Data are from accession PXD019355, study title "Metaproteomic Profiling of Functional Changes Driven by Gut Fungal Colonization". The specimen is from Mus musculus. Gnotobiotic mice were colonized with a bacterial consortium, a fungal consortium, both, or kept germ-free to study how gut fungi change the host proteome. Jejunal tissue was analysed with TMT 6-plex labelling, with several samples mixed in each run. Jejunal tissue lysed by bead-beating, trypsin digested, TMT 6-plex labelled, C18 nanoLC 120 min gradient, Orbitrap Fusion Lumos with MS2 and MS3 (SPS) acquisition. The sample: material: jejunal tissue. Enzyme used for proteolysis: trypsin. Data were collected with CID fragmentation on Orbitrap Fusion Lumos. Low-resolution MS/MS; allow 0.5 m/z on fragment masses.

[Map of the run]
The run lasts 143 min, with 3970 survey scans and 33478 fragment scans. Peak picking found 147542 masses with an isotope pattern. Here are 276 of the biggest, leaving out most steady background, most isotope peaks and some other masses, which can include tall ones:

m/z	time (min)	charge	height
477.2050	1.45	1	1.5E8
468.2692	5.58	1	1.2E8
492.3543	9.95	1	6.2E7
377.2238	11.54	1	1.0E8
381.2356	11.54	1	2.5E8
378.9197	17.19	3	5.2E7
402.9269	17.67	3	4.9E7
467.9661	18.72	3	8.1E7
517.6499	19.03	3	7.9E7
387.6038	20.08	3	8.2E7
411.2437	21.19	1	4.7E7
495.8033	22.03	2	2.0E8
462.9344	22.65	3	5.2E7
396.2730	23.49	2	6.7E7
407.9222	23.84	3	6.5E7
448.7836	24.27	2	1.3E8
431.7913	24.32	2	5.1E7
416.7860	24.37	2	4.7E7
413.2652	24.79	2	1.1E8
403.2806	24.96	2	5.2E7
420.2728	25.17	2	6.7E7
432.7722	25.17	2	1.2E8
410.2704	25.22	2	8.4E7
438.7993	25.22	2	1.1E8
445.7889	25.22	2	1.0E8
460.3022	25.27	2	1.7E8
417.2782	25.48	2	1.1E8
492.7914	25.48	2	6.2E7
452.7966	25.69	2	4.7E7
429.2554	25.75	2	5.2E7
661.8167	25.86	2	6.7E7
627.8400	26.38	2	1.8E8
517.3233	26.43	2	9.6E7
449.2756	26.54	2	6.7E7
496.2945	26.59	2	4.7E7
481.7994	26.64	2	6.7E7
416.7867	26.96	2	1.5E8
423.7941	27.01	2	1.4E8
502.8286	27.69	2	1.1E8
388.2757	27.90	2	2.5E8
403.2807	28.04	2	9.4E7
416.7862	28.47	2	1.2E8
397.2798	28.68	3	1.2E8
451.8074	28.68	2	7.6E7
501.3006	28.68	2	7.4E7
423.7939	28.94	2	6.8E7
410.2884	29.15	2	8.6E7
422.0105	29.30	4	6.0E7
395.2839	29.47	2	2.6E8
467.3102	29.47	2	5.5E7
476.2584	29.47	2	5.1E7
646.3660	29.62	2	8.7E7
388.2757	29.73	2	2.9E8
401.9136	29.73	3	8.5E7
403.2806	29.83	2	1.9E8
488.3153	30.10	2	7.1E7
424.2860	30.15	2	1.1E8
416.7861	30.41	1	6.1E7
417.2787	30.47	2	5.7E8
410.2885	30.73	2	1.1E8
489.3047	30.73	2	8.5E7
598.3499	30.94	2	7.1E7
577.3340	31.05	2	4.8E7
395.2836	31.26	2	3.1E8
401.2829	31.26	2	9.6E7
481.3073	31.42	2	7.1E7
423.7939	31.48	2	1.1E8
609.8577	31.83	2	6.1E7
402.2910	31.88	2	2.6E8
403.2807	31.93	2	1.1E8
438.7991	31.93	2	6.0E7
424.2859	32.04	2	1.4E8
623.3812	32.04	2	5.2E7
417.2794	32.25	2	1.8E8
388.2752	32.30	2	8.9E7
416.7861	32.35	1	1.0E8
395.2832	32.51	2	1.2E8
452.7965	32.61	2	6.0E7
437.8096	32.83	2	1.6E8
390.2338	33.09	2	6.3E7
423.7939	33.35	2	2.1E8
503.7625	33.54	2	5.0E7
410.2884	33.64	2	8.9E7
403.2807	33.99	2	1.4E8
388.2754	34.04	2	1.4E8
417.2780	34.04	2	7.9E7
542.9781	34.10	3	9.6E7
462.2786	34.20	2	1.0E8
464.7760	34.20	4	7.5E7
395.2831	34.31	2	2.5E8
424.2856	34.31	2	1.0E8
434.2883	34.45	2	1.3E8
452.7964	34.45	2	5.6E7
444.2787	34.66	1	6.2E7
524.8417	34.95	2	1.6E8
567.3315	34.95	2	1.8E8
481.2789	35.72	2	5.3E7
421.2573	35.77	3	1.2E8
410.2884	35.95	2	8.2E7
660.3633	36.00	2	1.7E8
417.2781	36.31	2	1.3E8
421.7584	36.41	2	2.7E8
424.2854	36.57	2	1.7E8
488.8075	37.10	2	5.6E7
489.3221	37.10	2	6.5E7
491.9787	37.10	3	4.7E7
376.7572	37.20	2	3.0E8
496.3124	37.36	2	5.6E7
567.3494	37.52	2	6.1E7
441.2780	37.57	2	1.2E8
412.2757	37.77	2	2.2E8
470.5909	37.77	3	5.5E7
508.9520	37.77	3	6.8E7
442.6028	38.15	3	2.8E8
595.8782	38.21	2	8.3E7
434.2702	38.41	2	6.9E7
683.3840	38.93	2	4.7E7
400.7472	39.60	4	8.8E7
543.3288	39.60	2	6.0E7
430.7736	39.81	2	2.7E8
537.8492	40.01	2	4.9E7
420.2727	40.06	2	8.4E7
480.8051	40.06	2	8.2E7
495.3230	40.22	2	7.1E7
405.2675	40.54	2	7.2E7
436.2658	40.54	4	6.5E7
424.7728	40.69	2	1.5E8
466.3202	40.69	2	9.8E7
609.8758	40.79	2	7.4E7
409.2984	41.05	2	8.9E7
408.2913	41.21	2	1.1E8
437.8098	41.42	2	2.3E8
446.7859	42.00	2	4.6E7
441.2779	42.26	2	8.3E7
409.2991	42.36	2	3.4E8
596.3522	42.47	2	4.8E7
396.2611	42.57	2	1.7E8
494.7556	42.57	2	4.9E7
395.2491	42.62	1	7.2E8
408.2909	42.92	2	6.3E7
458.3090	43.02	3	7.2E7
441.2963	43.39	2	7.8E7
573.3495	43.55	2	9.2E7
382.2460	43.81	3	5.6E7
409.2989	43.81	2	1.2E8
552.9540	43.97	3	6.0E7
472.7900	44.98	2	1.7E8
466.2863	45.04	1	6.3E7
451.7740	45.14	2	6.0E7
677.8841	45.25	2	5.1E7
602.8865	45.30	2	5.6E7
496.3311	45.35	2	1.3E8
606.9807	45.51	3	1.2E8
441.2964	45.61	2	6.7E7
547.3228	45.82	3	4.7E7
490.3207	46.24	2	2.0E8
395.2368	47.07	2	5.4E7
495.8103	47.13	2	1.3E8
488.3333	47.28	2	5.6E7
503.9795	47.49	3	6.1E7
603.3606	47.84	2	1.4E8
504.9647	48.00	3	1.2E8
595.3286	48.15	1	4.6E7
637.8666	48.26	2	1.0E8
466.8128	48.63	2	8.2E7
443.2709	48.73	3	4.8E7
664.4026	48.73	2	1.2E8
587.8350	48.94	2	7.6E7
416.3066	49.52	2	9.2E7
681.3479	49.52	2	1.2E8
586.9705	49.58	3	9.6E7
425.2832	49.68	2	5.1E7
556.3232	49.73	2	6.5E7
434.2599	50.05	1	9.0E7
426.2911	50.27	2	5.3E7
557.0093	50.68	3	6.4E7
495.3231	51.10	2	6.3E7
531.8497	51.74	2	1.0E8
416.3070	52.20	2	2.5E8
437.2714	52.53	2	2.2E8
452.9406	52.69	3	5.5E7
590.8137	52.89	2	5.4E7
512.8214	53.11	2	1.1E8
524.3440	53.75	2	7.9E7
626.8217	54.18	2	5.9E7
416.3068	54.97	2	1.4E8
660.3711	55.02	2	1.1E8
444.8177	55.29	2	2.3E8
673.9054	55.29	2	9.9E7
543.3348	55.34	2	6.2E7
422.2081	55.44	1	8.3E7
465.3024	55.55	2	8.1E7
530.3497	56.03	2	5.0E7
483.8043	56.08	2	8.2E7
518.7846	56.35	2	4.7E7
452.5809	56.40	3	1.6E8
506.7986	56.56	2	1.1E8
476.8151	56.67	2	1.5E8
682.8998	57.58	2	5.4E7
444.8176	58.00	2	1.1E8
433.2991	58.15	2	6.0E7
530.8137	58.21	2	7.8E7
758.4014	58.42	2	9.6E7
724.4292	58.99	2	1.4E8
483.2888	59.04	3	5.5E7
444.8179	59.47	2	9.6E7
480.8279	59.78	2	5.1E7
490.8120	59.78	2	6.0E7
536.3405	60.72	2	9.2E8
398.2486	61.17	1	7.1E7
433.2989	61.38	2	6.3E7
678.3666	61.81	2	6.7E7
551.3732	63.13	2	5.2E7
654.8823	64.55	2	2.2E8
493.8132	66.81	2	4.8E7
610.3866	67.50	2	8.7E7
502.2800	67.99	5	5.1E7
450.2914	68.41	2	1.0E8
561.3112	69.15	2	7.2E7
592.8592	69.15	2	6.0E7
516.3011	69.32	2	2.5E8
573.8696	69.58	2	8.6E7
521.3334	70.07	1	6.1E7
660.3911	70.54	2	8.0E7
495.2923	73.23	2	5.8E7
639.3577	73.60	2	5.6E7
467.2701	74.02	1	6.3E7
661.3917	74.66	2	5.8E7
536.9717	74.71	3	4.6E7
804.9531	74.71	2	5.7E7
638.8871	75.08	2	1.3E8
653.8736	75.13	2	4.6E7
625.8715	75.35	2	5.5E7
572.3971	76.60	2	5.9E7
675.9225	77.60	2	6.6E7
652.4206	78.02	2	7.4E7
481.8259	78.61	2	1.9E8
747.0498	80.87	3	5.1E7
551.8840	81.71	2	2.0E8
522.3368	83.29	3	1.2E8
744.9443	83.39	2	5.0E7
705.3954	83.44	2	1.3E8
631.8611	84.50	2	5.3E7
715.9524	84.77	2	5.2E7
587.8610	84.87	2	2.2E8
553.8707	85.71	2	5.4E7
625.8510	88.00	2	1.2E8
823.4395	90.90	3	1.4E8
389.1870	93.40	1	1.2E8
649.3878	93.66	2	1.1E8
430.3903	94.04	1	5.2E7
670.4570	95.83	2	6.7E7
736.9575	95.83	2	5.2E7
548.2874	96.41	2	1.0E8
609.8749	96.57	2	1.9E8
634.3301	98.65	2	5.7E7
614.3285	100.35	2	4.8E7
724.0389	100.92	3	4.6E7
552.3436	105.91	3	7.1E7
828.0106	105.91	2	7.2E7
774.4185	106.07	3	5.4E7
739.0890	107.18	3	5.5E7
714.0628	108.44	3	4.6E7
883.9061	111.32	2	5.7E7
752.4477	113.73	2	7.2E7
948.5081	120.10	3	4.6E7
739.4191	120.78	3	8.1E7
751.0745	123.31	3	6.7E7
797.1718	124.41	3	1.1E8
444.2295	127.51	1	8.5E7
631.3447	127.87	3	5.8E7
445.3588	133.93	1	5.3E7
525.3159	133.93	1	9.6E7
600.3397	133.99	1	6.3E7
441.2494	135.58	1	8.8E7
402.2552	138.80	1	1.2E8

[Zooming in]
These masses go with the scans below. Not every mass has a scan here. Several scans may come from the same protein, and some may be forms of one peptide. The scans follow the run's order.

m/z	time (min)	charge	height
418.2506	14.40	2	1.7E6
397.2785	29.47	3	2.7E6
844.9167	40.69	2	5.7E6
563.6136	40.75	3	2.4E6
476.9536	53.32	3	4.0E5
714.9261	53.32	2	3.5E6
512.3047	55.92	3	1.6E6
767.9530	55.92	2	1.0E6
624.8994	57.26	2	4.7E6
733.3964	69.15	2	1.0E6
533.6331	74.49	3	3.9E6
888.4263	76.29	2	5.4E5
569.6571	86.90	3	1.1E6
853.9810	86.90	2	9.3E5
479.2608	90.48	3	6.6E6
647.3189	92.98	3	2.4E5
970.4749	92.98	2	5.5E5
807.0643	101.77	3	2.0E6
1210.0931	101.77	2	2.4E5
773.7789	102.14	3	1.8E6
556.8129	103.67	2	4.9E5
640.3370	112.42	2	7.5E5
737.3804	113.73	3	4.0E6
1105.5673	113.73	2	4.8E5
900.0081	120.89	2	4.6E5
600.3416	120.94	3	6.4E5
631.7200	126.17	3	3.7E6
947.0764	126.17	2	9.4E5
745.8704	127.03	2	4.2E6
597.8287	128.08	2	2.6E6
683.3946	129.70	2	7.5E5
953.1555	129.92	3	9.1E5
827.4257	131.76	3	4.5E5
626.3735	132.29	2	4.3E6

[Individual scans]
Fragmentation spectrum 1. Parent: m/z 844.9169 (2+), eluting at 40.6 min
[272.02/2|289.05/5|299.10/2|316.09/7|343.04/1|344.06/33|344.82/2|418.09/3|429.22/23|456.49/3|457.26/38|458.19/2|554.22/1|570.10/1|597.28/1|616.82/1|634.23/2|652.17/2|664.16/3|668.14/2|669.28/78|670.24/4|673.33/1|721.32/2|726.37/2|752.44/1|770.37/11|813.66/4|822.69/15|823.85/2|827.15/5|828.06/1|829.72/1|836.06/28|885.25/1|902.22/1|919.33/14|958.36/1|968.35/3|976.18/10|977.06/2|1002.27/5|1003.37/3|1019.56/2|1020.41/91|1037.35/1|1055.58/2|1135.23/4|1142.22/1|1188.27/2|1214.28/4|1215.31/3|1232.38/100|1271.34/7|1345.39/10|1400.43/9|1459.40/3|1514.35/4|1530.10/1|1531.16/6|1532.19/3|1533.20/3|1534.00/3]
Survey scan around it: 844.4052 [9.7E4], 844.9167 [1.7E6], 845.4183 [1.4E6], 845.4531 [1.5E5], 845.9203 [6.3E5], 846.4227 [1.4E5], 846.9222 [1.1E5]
Sequence: [+229.1629]-NIPDTPTSSEENR [almost certain, 99%]
Protein: Sucrase-isomaltase, intestinal (Sis, F8VQM5)
Matched peaks:
- 1232.38: y11
- 1020.41: y9
- 669.28: b4
- 457.26: b2
- 344.06: b1
- 836.06: p-H2O++
- 429.22: a2
- 919.33: y8
- 770.37: b5
- 1345.39: y12
- 1400.43: b11
- 1271.34: b10
- 316.09: a1
- 1002.27: y9-H2O
- 289.05: y2
- 670.24: b4 iso1
- 1514.35: b12
- 1214.28: y11-H2O
- 1135.23: y10
- 418.09: y3
- 664.16: y12-H2O++
- 968.35: b7
- 458.19: b2 iso1
- 634.23: y5
- 1055.58: b8
- 721.32: y6

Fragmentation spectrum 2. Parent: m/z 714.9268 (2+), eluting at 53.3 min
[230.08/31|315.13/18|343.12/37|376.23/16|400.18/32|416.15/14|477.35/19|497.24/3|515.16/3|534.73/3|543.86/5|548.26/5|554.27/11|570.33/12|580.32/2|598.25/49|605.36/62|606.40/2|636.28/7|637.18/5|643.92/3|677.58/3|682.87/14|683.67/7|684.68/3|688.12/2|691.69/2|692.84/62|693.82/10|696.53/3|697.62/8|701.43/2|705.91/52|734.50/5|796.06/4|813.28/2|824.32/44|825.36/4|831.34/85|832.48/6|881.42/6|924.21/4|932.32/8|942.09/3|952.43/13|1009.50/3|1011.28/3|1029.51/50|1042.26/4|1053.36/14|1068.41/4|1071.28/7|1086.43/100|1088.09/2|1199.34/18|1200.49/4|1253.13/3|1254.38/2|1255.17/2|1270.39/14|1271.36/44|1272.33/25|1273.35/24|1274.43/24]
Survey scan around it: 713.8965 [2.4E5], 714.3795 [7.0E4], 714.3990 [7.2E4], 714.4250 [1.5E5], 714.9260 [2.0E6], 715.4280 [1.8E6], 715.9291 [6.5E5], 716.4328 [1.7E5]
Sequence: [+229.1629]-LGPTPEGATK[+229.1629] [almost certain, 99%]
Protein: Sucrase-isomaltase, intestinal (Sis, F8VQM5)
Matched peaks:
- 1086.43: y9
- 831.34: y6
- 605.36: y4
- 705.91: p-H2O++
- 1029.51: y8
- 598.25: b4
- 824.32: b6
- 343.12: b1
- 400.18: b2
- 477.35: y2
- 315.13: a1
- 376.23: y1
- 416.15: y6++
- 1053.36: b9
- 952.43: b8
- 570.33: a4
- 881.42: b7
- 832.48: y6 iso1
- 548.26: y3
- 543.86: y9++
- 1068.41: y9-H2O
- 825.36: b6 iso1
- 497.24: b3
- 515.16: y8++
- 580.32: b4-H2O
- 606.40: y4 iso1
- 813.28: y6-H2O

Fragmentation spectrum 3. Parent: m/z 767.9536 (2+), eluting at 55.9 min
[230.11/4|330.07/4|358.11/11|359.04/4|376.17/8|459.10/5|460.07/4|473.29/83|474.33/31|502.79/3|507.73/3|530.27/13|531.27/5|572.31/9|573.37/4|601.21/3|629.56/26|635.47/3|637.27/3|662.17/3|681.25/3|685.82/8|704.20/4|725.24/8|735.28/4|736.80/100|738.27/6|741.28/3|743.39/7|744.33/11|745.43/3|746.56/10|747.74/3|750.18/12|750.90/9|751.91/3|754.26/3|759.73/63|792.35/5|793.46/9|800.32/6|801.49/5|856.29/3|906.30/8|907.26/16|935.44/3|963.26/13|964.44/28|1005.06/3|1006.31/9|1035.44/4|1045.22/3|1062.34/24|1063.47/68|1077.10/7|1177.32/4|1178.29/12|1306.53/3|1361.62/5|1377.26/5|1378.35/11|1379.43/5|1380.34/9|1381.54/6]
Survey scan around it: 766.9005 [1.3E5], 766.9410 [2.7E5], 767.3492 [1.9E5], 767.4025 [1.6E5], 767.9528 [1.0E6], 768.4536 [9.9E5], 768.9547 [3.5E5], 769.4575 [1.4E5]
Sequence: [+229.1629]-QTAVNGYVPK[+229.1629] [almost certain, 99%]
Protein: Sucrase-isomaltase, intestinal (Sis, F8VQM5)
Matched peaks:
- 473.29: y2
- 759.73: p-NH3++
- 474.33: y2 iso1
- 629.56: b4
- 1062.34: b8
- 963.26: b7
- 530.27: b3
- 358.11: b1
- 572.31: y3
- 906.30: y6
- 376.17: y1
- 725.24: b5-H2O
- 743.39: b5
- 800.32: b6
- 531.27: b3 iso1
- 459.10: b2
- 792.35: y5
- 573.37: y3 iso1
- 359.04: b1 iso1
- 330.07: a1
- 735.28: y4
- 935.44: a7
- 601.21: a4

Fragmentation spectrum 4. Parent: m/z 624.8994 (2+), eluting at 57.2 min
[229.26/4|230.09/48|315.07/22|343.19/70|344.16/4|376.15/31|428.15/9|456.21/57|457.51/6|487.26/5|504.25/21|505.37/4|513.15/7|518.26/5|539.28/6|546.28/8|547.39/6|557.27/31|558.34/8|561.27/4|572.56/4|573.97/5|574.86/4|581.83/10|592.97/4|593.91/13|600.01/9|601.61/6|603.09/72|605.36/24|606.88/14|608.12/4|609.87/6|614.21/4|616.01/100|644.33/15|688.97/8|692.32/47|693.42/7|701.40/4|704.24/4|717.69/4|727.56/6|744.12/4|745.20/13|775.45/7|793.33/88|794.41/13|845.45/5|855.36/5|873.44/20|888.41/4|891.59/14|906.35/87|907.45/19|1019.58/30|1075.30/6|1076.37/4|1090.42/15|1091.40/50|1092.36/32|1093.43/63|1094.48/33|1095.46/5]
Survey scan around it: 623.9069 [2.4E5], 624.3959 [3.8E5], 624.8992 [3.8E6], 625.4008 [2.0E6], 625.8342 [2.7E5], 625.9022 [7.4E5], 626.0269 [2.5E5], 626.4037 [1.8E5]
Sequence: [+229.1629]-LLTSTQK[+229.1629] [almost certain, 99%]
Protein: Sucrase-isomaltase, intestinal (Sis, F8VQM5)
Matched peaks:
- 616.01: p-H2O++
- 793.33: y5
- 906.35: y6
- 343.19: b1
- 456.21: b2
- 692.32: y4
- 557.27: b3
- 376.15: y1
- 605.36: y3
- 315.07: a1
- 504.25: y2
- 873.44: b6
- 907.45: y6 iso1
- 644.33: b4
- 794.41: y5 iso1
- 428.15: a2
- 558.34: b3 iso1
- 693.42: y4 iso1
- 775.45: y5-H2O
- 539.28: b3-H2O
- 845.45: a6
- 855.36: b6-H2O
- 487.26: y2-NH3
- 505.37: y2 iso1
- 888.41: y6-H2O

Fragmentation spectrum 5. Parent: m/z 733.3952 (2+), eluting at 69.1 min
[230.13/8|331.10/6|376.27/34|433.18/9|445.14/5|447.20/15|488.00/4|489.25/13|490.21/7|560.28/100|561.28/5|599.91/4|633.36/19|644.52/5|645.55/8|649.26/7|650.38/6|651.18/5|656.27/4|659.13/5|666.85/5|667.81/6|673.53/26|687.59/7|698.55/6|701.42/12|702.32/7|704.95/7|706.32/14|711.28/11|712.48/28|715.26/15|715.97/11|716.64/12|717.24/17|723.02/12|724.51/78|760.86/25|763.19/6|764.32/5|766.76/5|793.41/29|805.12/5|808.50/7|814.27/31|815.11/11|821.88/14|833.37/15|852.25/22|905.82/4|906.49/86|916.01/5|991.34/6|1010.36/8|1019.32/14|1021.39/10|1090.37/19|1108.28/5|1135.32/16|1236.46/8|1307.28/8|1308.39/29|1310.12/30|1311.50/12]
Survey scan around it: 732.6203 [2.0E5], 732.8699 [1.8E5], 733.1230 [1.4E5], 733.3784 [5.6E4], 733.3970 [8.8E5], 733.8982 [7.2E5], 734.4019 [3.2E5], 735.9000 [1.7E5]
Sequence: [+229.1629]-TNDIC[+57.0215]WAK[+229.1629] [almost certain, 99%]
Protein: Sucrase-isomaltase, intestinal (Sis, F8VQM5)
Matched peaks:
- 560.28: b3
- 906.49: y5
- 724.51: p-H2O++
- 376.27: y1
- 793.41: y4
- 1090.37: b7
- 633.36: y3
- 447.20: y2
- 833.37: b5
- 1019.32: b6
- 1021.39: y6
- 331.10: b1
- 445.14: b2
- 561.28: b3 iso1
- 656.27: b4-NH3

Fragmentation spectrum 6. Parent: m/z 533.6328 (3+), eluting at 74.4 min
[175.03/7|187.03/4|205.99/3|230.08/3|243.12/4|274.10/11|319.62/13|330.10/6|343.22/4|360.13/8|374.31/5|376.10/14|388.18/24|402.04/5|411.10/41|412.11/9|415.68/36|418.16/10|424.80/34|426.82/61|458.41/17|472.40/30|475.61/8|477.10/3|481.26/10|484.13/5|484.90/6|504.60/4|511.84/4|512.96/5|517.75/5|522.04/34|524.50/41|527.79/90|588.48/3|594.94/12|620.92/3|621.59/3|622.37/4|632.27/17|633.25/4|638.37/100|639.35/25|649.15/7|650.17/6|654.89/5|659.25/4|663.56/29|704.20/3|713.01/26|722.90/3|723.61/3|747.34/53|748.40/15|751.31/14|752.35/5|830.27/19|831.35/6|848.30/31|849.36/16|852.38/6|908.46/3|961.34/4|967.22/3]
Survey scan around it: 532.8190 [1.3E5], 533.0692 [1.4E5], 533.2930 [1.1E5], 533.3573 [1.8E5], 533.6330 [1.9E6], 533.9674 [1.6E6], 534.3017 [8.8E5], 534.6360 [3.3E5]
Sequence: [+229.1629]-SAPFDTINLHVR [almost certain, 99%]
Protein: Sucrase-isomaltase, intestinal (Sis, F8VQM5)
Matched peaks:
- 638.37: y5
- 527.79: p-H2O+++
- 426.82: y7++
- 747.34: b5
- 524.50: y4
- 411.10: y3
- 415.68: b6-H2O++
- 424.80: b6++
- 848.30: b6
- 472.40: b7-H2O++
- 663.56: b10++
- 713.01: b11++
- 639.35: y5 iso1
- 388.18: b2
- 830.27: b6-H2O
- 632.27: b4
- 849.36: b6 iso1
- 748.40: b5 iso1
- 376.10: y6++
- 751.31: y6
- 319.62: y5++
- 594.94: b9++
- 274.10: y2
- 481.26: b7++
- 418.16: y7-NH3++ or y7-H2O++
- 412.11: y3 iso1
- 360.13: a2
- 175.03: y1
- 852.38: y7
- 831.35: b6-H2O iso1
- 752.35: y6 iso1
- 484.13: y8++
- 633.25: b4 iso1
- 961.34: b7

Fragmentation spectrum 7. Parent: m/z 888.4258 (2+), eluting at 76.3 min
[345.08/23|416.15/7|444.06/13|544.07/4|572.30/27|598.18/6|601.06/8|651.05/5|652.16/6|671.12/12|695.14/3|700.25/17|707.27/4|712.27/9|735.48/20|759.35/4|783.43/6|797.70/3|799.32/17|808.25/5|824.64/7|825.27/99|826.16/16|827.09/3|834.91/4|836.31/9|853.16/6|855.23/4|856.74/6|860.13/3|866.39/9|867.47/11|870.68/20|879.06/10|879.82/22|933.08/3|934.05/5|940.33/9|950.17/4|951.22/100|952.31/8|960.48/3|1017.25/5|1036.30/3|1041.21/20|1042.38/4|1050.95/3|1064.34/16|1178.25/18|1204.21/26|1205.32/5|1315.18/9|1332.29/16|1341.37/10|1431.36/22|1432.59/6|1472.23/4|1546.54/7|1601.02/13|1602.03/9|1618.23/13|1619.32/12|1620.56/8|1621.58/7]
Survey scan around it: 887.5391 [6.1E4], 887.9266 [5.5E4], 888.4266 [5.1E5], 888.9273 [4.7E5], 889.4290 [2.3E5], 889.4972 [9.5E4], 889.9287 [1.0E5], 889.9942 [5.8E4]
Sequence: [+229.1629]-DVQYTDINYMER [almost certain, 99%]
Protein: Sucrase-isomaltase, intestinal (Sis, F8VQM5)
Matched peaks:
- 951.22: b6
- 825.27: y6
- 572.30: b3
- 1204.21: y9
- 345.08: b1
- 1431.36: y11
- 1041.21: y8
- 1178.25: b8
- 826.16: y6 iso1
- 1332.29: y10
- 1064.34: b7
- 444.06: b2
- 879.06: p-H2O++
- 1341.37: b9
- 836.31: b5
- 712.27: y5
- 940.33: y7
- 952.31: b6 iso1
- 416.15: a2
- 598.18: y4
- 1205.32: y9 iso1
- 1042.38: y8 iso1
- 544.07: a3
- 1036.30: a7
- 695.14: y5-NH3
- 933.08: b6-H2O

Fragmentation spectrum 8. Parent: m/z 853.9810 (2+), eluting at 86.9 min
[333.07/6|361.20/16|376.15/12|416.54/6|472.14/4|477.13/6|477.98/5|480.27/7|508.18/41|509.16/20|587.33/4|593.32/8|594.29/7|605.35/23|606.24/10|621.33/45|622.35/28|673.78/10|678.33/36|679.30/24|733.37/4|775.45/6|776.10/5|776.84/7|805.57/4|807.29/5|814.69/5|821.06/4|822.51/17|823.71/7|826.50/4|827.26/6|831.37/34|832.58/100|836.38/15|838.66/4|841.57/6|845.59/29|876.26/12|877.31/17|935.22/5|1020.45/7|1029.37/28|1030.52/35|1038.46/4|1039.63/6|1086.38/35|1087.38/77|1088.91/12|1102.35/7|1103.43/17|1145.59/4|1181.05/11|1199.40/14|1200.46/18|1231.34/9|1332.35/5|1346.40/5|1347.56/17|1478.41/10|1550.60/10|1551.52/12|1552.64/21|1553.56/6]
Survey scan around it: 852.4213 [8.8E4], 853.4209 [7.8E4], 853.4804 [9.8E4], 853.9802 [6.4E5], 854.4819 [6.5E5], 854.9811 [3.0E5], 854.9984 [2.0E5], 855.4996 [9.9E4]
Relative to scan 2, this peptide measures about 278.11 Da heavier. Recurring here: scan 2's y1, y2, y4, y6, y8 and y9. Shifted by that mass: scan 2's b1 to 621.33 (b3 here), b2 to 678.33 (b4 here), b3 to 775.45 (b5 here), b4 to 876.26 (b6 here), b6 to 1102.35 (b8 here).
Sequence: [+229.1629]-MFLGPTPEGATK[+229.1629] [almost certain, 99%]
Protein: Sucrase-isomaltase, intestinal (Sis, F8VQM5)
Matched peaks:
- 621.33: b3
- 508.18: b2
- 678.33: b4
- 1086.38: y9
- 831.37: y6
- 1029.37: y8
- 605.35: y4
- 361.20: b1
- 1199.40: y10
- 376.15: y1
- 876.26: b6
- 606.24: y4 iso1
- 673.78: y11++
- 593.32: a3
- 1102.35: b8
- 480.27: a2
- 775.45: b5
- 333.07: a1
- 477.13: y2
- 587.33: y4-H2O

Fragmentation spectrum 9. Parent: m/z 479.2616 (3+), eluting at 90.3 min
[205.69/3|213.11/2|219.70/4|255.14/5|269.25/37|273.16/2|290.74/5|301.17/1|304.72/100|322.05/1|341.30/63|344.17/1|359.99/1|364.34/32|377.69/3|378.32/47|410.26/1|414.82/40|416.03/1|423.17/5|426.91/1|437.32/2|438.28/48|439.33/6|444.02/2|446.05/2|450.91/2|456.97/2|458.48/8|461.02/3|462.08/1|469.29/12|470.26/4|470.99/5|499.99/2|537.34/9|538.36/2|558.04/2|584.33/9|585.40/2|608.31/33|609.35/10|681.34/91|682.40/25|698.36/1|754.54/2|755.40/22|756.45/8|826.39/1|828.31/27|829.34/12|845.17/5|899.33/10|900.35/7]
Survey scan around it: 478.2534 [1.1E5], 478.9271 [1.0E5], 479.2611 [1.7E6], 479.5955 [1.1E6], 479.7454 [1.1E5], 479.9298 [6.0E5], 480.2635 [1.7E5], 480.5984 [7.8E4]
Sequence: [+229.1629]-AHVAFPDFFR [almost certain, 99%]
Protein: Sucrase-isomaltase, intestinal (Sis, F8VQM5)
Matched peaks:
- 304.72: b4++
- 681.34: y5
- 341.30: y5++
- 438.28: b2
- 378.32: b5++
- 414.82: y6++
- 269.25: b3++
- 608.31: b4
- 828.31: y6
- 682.40: y5 iso1
- 755.40: b5
- 829.34: y6 iso1
- 469.29: y3
- 609.35: b4 iso1
- 899.33: y7
- 584.33: y4
- 537.34: b3
- 756.45: b5 iso1
- 900.35: y7 iso1
- 439.33: b2 iso1
- 219.70: b2++
- 470.26: y3 iso1
- 585.40: y4 iso1
- 538.36: b3 iso1

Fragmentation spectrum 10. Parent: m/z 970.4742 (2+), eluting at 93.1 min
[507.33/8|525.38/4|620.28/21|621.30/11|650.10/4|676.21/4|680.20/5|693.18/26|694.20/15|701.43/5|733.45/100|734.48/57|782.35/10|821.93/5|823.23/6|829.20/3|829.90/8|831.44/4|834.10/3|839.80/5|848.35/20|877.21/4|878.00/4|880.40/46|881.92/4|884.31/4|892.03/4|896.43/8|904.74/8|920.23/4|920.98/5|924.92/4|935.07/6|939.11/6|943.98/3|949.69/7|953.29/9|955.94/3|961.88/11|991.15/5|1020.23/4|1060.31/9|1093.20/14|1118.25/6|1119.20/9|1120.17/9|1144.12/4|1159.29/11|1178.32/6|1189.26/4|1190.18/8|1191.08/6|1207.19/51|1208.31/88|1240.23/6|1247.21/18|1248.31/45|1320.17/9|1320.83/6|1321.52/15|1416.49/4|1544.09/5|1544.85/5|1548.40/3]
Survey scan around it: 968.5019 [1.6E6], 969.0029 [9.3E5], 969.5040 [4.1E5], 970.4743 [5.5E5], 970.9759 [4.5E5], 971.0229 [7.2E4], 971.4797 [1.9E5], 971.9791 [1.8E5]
Sequence: [+229.1629]-GGYILPC[+57.0215]QEPAQNTY [almost certain, 99%]
Protein: Sucrase-isomaltase, intestinal (Sis, F8VQM5)
Matched peaks:
- 733.45: b5
- 734.48: b5 iso1
- 1207.19: y10
- 693.18: y6
- 620.28: b4
- 1247.21: b9
- 694.20: y6 iso1
- 1093.20: y9-NH3
- 621.30: b4 iso1
- 1320.17: y11
- 1190.18: y10-NH3
- 1118.25: b8
- 1191.08: y10-NH3 iso1
- 1416.49: y12-NH3
- 1189.26: y10-H2O
- 676.21: y6-NH3

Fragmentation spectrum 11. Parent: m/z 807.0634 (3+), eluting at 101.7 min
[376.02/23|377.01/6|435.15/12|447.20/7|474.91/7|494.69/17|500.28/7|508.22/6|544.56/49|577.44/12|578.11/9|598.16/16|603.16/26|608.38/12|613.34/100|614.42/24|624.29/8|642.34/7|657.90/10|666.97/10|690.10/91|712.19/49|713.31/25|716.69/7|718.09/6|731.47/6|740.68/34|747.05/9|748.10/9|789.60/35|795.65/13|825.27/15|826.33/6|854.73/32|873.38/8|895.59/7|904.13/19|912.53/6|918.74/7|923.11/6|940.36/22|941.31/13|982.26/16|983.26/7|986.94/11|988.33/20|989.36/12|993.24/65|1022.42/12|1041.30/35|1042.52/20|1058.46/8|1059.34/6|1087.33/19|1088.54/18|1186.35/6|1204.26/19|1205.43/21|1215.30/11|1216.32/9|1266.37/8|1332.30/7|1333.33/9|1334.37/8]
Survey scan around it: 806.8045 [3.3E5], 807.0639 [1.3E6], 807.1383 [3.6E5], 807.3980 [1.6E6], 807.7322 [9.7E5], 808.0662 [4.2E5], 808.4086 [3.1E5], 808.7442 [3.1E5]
Compared with scan 7, this peptide measures about 643.33 Da heavier. Shared peaks include that scan's y4, y5, y6, y7, y8, y9 and y10. Moved by the same mass: scan 7's b1 to 988.33 (b7 here), b2 to 1087.33 (b8 here).
Sequence: [+229.1629]-AAQIPYDVQYTDINYMER [almost certain, 99%]
Protein: Sucrase-isomaltase, intestinal (Sis, F8VQM5)
Matched peaks:
- 613.34: b4
- 690.10: b10++
- 993.24: b15++
- 712.19: y5
- 1041.30: y8
- 740.68: b11++
- 854.73: b13++
- 603.16: y9++
- 713.31: y5 iso1
- 614.42: b4 iso1
- 940.36: y7
- 988.33: b7
- 1204.26: y9
- 1087.33: b8
- 904.13: y14++
- 598.16: y4
- 825.27: y6
- 941.31: y7 iso1
- 435.15: y3
- 608.38: b9++
- 989.36: b7 iso1
- 666.97: y10++
- 657.90: y10-H2O++
- 1058.46: b16++
- 873.38: b6
- 1332.30: y10
- 500.28: b3
- 716.69: y11++
- 826.33: y6 iso1
- 1186.35: y9-H2O
- 731.47: b11-H2O++

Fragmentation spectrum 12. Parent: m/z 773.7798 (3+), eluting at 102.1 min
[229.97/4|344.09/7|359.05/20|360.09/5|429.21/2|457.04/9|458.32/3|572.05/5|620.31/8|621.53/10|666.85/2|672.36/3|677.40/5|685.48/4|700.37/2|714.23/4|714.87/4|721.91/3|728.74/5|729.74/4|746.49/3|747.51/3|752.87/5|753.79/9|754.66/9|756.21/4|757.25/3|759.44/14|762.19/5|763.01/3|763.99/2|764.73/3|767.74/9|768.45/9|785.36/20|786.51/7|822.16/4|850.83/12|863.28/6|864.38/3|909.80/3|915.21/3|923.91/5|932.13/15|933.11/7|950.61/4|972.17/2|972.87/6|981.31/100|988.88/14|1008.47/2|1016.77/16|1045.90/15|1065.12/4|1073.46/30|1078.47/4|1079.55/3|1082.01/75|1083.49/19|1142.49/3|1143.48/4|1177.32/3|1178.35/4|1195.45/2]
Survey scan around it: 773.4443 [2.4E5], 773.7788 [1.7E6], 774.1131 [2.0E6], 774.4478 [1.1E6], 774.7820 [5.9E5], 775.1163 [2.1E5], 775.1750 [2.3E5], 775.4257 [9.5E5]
Sequence: [+229.1629]-NLYGWSQVK[+229.1629]PTLDALR [almost certain, 99%]
Protein: Sucrase-isomaltase, intestinal (Sis, F8VQM5)
Matched peaks:
- 981.31: b13++
- 1073.46: b15++
- 359.05: y3
- 785.36: y7
- 1016.77: b14++
- 932.13: y14++
- 988.88: y15++
- 850.83: y13++
- 621.53: y9++
- 457.04: b2 or y4-NH3
- 620.31: b3
- 786.51: y7 iso1
- 344.09: b1
- 863.28: b5
- 360.09: y3 iso1
- 677.40: b4
- 728.74: y11++
- 1078.47: b7
- 685.48: y10++
- 1079.55: b7 iso1
- 864.38: b5 iso1
- 1142.49: y8
- 429.21: a2

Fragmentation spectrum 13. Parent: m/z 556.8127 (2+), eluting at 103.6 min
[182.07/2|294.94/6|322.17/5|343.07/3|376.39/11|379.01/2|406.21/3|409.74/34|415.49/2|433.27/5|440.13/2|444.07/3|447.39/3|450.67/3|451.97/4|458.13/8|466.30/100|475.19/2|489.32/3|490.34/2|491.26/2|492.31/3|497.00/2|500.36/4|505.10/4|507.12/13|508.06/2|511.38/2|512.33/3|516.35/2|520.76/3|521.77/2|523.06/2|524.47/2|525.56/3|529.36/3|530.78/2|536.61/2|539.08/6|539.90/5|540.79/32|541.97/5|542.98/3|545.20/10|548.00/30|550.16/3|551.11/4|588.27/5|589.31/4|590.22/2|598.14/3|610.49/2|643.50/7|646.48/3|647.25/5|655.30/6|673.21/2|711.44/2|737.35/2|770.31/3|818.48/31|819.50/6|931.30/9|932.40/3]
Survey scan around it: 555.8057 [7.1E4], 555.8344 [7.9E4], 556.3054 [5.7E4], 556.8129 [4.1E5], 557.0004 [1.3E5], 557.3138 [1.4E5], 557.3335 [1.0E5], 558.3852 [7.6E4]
Sequence: [+229.1629]-LPSQYIY [about even, 45%]; [+229.1629]-LPSQYLY [about even, 45%]
Protein: Sucrase-isomaltase, intestinal (Sis, F8VQM5)
Matched peaks for the leading candidate:
- 818.48: b5
- 548.00: p-H2O++
- 931.30: b6
- 458.13: y3
- 819.50: b5 iso1
- 294.94: y2
- 932.40: b6 iso1
- 770.31: y6
- 343.07: b1
- 182.07: y1
- 673.21: y5

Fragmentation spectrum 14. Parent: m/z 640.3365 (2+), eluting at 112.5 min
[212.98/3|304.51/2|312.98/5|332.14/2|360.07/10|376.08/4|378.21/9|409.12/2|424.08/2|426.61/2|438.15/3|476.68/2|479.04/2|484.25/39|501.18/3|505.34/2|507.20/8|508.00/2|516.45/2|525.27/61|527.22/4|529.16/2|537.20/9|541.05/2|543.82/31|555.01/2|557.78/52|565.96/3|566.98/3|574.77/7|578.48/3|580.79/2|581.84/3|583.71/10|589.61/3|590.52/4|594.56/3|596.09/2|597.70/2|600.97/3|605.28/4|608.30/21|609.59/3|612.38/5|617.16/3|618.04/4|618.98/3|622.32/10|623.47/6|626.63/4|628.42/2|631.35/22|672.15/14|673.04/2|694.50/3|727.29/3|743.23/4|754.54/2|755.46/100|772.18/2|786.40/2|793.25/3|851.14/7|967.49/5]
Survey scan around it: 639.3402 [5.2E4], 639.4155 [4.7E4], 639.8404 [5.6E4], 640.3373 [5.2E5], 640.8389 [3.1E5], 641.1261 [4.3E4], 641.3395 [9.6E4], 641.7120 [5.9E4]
Relative to scan 9, this peptide measures about 156.10 Da lighter. Recurring here: that scan's b2, b3, b4, b5 and b5++. Moved by the same mass: that scan's y3 to 312.98 (y2 here), y5 to 525.27 (y4 here), y6 to 672.15 (y5 here), y7 to 743.23 (y6 here).
Sequence: [+229.1629]-AHVAFPDFF [almost certain, 99%]
Protein: Sucrase-isomaltase, intestinal (Sis, F8VQM5)
Matched peaks:
- 755.46: b5
- 525.27: y4
- 557.78: b8++
- 484.25: b7++
- 631.35: p-H2O++
- 608.30: b4
- 672.15: y5
- 378.21: b5++
- 537.20: b3
- 507.20: y4-H2O
- 967.49: b7
- 312.98: y2
- 743.23: y6
- 438.15: b2
- 673.04: y5 iso1

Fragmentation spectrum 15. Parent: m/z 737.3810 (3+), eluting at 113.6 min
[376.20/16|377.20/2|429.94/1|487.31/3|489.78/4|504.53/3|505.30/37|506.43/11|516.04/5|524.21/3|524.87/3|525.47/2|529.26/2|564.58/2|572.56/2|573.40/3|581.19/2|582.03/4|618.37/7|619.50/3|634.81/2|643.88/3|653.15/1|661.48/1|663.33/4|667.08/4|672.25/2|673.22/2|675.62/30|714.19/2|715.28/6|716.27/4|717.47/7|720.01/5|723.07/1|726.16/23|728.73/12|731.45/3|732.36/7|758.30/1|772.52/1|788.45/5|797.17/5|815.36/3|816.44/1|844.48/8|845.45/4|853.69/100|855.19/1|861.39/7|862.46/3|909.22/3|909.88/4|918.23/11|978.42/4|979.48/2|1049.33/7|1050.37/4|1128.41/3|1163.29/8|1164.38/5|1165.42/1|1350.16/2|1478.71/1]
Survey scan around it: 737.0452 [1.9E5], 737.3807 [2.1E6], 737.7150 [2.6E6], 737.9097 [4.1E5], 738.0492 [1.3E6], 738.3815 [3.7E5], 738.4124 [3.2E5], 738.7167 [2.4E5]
Sequence: [+229.1629]-WLGDNYANWENLEK[+229.1629] [almost certain, 99%]
Protein: Sucrase-isomaltase, intestinal (Sis, F8VQM5)
Matched peaks:
- 853.69: b12++
- 505.30: y2
- 675.62: b9++
- 376.20: y1
- 506.43: y2 iso1
- 918.23: b13++
- 861.39: y5
- 1049.33: b7
- 618.37: y3
- 732.36: y4
- 715.28: y4-NH3
- 1050.37: b7 iso1
- 716.27: y4-NH3 iso1
- 978.42: b6
- 862.46: y5 iso1
- 524.21: y6++
- 815.36: b5
- 487.31: y2-H2O
- 619.50: y3 iso1
- 979.48: b6 iso1
- 377.20: y1 iso1
- 529.26: b2
- 816.44: b5 iso1
- 1478.71: b10

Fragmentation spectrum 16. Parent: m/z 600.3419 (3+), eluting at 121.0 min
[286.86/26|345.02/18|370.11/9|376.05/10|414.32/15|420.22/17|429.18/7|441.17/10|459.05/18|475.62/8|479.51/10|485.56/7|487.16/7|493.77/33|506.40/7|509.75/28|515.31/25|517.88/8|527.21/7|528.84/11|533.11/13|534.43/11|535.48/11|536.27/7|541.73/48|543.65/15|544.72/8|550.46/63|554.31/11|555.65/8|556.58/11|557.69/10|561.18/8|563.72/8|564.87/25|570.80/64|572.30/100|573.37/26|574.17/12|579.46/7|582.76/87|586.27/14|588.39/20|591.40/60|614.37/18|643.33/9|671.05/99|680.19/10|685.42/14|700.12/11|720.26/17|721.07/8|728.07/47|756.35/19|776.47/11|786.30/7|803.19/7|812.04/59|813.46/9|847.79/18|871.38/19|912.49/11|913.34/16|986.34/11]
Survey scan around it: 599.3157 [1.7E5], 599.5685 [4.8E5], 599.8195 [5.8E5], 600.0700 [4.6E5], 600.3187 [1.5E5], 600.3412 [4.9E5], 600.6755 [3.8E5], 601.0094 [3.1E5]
Sequence: [+229.1629]-LATGITAELQLNPASA [highly likely, 90%]
Protein: Sucrase-isomaltase, intestinal (Sis, F8VQM5)
Matched peaks:
- 572.30: y6 or b4
- 671.05: b11++
- 550.46: b9++
- 812.04: b14++
- 728.07: b12++
- 493.77: b8++
- 515.31: b3
- 345.02: y4
- 614.37: b10++
- 459.05: y5
- 414.32: b2
- 685.42: b5
- 554.31: b4-H2O or y6-H2O
- 776.47: b13++
- 441.17: y5-H2O
- 813.46: y8
- 786.30: b6
- 429.18: b7++

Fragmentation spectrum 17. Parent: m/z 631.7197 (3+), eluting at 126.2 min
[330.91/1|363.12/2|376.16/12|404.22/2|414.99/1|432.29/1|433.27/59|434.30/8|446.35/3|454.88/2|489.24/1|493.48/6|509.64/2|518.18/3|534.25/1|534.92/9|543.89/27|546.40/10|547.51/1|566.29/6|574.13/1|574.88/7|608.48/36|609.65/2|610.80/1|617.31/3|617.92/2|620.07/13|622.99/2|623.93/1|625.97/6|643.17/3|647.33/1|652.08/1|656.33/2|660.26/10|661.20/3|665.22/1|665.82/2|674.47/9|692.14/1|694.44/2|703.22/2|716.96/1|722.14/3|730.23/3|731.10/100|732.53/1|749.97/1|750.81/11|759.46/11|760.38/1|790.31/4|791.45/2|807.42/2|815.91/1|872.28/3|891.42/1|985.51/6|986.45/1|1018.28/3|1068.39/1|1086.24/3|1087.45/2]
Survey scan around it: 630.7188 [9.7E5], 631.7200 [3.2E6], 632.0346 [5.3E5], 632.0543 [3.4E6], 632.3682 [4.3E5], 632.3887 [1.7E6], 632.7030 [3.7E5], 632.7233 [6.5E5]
Sequence: [+229.1629]-ILSITDLTFNLGK[+229.1629] [almost certain, 99%]
Protein: Sucrase-isomaltase, intestinal (Sis, F8VQM5)
Matched peaks:
- 731.10: b11++
- 433.27: y2
- 608.48: b9-H2O++
- 543.89: b8++
- 376.16: y1
- 759.46: b12++
- 750.81: b12-H2O++ or b12-NH3++
- 660.26: y4
- 546.40: y3
- 534.92: b8-H2O++
- 674.47: b10++
- 434.30: y2 iso1
- 985.51: b7
- 493.48: b7++
- 790.31: y5-NH3
- 872.28: b6
- 617.31: b9++
- 661.20: y4 iso1
- 807.42: y5
- 454.88: y6++
- 791.45: y5-NH3 iso1
- 547.51: y3 iso1
- 986.45: b7 iso1

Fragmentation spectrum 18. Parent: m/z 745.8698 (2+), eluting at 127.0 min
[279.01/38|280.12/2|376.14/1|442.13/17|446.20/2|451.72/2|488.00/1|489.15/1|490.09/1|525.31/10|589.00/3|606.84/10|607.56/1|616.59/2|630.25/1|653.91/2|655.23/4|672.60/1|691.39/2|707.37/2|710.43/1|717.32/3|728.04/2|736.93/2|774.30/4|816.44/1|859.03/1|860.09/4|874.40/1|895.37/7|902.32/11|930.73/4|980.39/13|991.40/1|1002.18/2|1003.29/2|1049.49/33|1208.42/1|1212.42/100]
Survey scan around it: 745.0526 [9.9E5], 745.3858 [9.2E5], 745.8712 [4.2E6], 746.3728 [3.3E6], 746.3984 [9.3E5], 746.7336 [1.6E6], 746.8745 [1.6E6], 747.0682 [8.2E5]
Sequence: [+229.1629]-WMQVGAFYPY [almost certain, 99%]
Protein: Sucrase-isomaltase, intestinal (Sis, F8VQM5)
Matched peaks:
- 1212.42: b8
- 279.01: y2
- 1049.49: b7
- 442.13: y3
- 902.32: b6
- 774.30: b4
- 589.00: y4
- 717.32: y6

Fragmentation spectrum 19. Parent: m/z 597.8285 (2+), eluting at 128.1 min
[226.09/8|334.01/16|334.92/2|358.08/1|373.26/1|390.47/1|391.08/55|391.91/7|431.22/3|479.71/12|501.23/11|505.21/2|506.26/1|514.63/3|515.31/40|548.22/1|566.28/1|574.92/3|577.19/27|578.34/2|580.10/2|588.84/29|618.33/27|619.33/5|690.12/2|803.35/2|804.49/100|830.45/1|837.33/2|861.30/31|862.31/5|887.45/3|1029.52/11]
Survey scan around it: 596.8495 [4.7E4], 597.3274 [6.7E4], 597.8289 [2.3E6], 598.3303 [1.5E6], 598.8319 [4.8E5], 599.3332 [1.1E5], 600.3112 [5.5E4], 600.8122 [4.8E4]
Sequence: [+229.1629]-QFLWGPAF [almost certain, 99%]
Protein: Sucrase-isomaltase, intestinal (Sis, F8VQM5)
Matched peaks:
- 804.49: b4
- 391.08: y4
- 861.30: b5
- 588.84: p-H2O++
- 577.19: y5
- 618.33: b3
- 334.01: y3
- 1029.52: b7
- 391.91: y4 iso1
- 862.31: b5 iso1
- 619.33: b3 iso1
- 505.21: b2
- 578.34: y5 iso1

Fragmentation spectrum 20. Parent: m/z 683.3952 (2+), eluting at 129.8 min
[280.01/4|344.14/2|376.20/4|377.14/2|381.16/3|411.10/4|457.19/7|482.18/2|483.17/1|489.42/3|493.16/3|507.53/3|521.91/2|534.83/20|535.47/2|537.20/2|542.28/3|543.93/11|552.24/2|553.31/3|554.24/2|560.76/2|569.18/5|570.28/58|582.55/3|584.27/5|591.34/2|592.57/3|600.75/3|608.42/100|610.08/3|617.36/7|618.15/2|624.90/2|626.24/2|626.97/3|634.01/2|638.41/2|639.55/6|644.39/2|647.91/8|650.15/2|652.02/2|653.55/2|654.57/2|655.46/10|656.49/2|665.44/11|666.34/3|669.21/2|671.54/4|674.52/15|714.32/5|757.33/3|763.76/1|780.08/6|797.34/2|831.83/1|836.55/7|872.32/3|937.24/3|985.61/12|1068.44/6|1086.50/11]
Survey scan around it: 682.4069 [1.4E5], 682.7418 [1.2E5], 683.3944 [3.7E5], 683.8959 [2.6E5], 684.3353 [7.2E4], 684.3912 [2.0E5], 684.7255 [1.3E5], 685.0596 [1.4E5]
Compared with scan 17, the neutral mass is about 527.36 Da lighter. The peaks in common include scan 17's b6 and b7. Shifted by that mass: that scan's y5 to 280.01 (y2 here).
Sequence: [+229.1629]-ILSITDLTFN [more likely than not, 75%]
Protein: Sucrase-isomaltase, intestinal (Sis, F8VQM5), if the peptide is right
Matched peaks:
- 674.52: p-H2O++
- 985.61: b7
- 1086.50: b8
- 1068.44: b8-H2O
- 280.01: y2
- 381.16: y3
- 757.33: b5
- 872.32: b6

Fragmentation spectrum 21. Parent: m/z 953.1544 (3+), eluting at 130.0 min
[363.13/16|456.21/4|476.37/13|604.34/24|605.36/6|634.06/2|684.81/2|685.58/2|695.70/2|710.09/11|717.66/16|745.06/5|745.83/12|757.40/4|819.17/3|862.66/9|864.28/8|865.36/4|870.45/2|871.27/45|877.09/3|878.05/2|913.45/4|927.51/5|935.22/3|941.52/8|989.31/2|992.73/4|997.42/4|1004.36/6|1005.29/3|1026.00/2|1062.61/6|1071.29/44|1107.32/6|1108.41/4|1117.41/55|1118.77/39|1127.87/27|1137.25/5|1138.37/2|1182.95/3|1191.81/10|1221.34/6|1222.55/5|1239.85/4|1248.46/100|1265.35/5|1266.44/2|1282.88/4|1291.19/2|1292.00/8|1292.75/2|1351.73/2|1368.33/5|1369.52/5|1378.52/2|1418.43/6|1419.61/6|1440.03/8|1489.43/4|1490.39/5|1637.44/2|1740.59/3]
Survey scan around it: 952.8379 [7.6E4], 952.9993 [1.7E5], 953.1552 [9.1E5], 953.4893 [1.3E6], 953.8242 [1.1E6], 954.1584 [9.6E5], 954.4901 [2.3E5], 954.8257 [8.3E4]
Sequence: [+229.1629]-LIWDSC[+57.0215]LPGFAFNDQFIQISTR [almost certain, 99%]
Protein: Sucrase-isomaltase, intestinal (Sis, F8VQM5)
Matched peaks:
- 1248.46: b19++
- 1117.41: b7
- 871.27: y15++
- 1071.29: b16++
- 1118.77: b17-H2O++
- 1127.87: b17++
- 604.34: y5
- 363.13: y3
- 476.37: y4
- 745.83: b11++
- 710.09: b10++
- 1191.81: b18++
- 862.66: y15-NH3++
- 864.28: y7
- 1004.36: b6
- 1107.32: y9
- 1221.34: y10
- 1419.61: b10 iso1
- 605.36: y5 iso1
- 1418.43: b10
- 927.51: y16++
- 997.42: b15++
- 757.40: b4
- 865.36: y7 iso1
- 456.21: b2
- 1740.59: y15
- 1005.29: b6 iso1
- 684.81: y11++

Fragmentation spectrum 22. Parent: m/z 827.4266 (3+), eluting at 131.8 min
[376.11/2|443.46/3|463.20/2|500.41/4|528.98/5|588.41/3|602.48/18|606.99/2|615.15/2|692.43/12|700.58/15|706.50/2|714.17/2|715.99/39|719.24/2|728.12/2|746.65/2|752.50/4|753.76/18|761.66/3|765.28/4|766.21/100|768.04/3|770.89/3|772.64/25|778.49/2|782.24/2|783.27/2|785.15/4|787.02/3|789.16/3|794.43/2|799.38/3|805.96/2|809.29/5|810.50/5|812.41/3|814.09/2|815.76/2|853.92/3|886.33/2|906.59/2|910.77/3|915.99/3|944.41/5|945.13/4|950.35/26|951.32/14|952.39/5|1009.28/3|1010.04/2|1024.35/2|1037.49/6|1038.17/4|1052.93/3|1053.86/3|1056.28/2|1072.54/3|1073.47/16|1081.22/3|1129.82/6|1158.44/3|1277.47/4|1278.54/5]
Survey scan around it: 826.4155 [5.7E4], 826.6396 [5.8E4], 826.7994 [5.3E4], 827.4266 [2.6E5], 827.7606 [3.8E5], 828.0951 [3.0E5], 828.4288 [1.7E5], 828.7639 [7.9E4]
Sequence: [+229.1629]-QYHEVIGFPVMPPYWALGF [almost certain, 99%]
Protein: Sucrase-isomaltase, intestinal (Sis, F8VQM5)
Matched peaks:
- 766.21: b11++
- 715.99: b16+++
- 950.35: y8
- 602.48: b8++
- 1073.47: b16++
- 700.58: b10++
- 951.32: y8 iso1
- 1037.49: b15++
- 1129.82: b17++
- 886.33: b5

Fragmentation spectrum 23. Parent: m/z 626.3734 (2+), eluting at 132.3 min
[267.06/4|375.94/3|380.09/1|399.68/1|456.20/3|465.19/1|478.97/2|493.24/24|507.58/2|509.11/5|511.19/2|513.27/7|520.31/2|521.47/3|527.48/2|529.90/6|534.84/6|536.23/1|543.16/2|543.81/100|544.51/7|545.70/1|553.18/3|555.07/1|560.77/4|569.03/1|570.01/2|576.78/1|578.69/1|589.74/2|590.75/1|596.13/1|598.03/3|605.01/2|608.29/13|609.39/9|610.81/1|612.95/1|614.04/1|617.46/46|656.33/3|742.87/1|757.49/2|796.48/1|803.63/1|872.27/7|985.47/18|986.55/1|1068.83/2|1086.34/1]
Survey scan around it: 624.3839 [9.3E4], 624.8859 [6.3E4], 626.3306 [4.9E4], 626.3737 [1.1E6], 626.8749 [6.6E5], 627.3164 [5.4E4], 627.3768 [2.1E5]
Sequence: [+229.1629]-ILSITDLTF [almost certain, 99%]
Protein: Sucrase-isomaltase, intestinal (Sis, F8VQM5)
Matched peaks:
- 617.46: p-H2O++
- 985.47: b7
- 872.27: b6
- 267.06: y2
- 456.20: b2
- 656.33: b4
- 543.16: b3
- 757.49: b5
- 986.55: b7 iso1

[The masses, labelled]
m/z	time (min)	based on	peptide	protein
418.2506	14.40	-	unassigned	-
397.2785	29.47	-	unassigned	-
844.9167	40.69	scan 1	[+229.1629]-NIPDTPTSSEENR	Sis
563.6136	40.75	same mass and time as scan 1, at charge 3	[+229.1629]-NIPDTPTSSEENR	Sis
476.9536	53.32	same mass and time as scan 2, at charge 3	[+229.1629]-LGPTPEGATK[+229.1629]	Sis
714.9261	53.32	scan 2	[+229.1629]-LGPTPEGATK[+229.1629]	Sis
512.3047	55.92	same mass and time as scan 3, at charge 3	[+229.1629]-QTAVNGYVPK[+229.1629]	Sis
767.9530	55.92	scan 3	[+229.1629]-QTAVNGYVPK[+229.1629]	Sis
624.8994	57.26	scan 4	[+229.1629]-LLTSTQK[+229.1629]	Sis
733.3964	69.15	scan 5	[+229.1629]-TNDIC[+57.0215]WAK[+229.1629]	Sis
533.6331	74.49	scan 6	[+229.1629]-SAPFDTINLHVR	Sis
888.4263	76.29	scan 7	[+229.1629]-DVQYTDINYMER	Sis
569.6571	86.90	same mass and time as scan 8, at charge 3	[+229.1629]-MFLGPTPEGATK[+229.1629]	Sis
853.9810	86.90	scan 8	[+229.1629]-MFLGPTPEGATK[+229.1629]	Sis
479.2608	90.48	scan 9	[+229.1629]-AHVAFPDFFR	Sis
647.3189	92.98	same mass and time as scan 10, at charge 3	[+229.1629]-GGYILPC[+57.0215]QEPAQNTY	Sis
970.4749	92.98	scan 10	[+229.1629]-GGYILPC[+57.0215]QEPAQNTY	Sis
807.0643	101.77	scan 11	[+229.1629]-AAQIPYDVQYTDINYMER	Sis
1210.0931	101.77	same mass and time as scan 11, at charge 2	[+229.1629]-AAQIPYDVQYTDINYMER	Sis
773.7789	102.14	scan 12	[+229.1629]-NLYGWSQVK[+229.1629]PTLDALR	Sis
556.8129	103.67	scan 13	[+229.1629]-LPSQYIY (I or L uncertain)	Sis
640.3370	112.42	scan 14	[+229.1629]-AHVAFPDFF	Sis
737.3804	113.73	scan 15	[+229.1629]-WLGDNYANWENLEK[+229.1629]	Sis
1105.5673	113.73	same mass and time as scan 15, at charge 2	[+229.1629]-WLGDNYANWENLEK[+229.1629]	Sis
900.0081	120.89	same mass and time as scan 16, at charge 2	[+229.1629]-LATGITAELQLNPASA	Sis
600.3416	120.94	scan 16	[+229.1629]-LATGITAELQLNPASA	Sis
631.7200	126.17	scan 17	[+229.1629]-ILSITDLTFNLGK[+229.1629]	Sis
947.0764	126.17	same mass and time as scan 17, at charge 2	[+229.1629]-ILSITDLTFNLGK[+229.1629]	Sis
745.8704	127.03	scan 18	[+229.1629]-WMQVGAFYPY	Sis
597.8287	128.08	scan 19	[+229.1629]-QFLWGPAF	Sis
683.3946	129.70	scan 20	[+229.1629]-ILSITDLTFN (uncertain)	Sis, if the peptide is right
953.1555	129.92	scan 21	[+229.1629]-LIWDSC[+57.0215]LPGFAFNDQFIQISTR	Sis
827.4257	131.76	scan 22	[+229.1629]-QYHEVIGFPVMPPYWALGF	Sis
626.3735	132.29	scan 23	[+229.1629]-ILSITDLTF	Sis

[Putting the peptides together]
- Scans 1, 2, 3, 4, 5, 6, 7, 8, 9, 10, 11, 12, 13, 14, 15, 16, 17, 18, 19, 21, 22 and 23: 22 peptides of Sucrase-isomaltase, intestinal (Sis, F8VQM5). These scans cover residues 903-915, 975-997, 1040-1052, 1075-1103, 1187-1217, 1239-1256, 1317-1324, 1349-1358, 1448-1463, 1488-1501, 1536-1545, 1618-1625, 1635-1644 and 1666-1692 of its 1818 residues. Scan 20 may belong here too.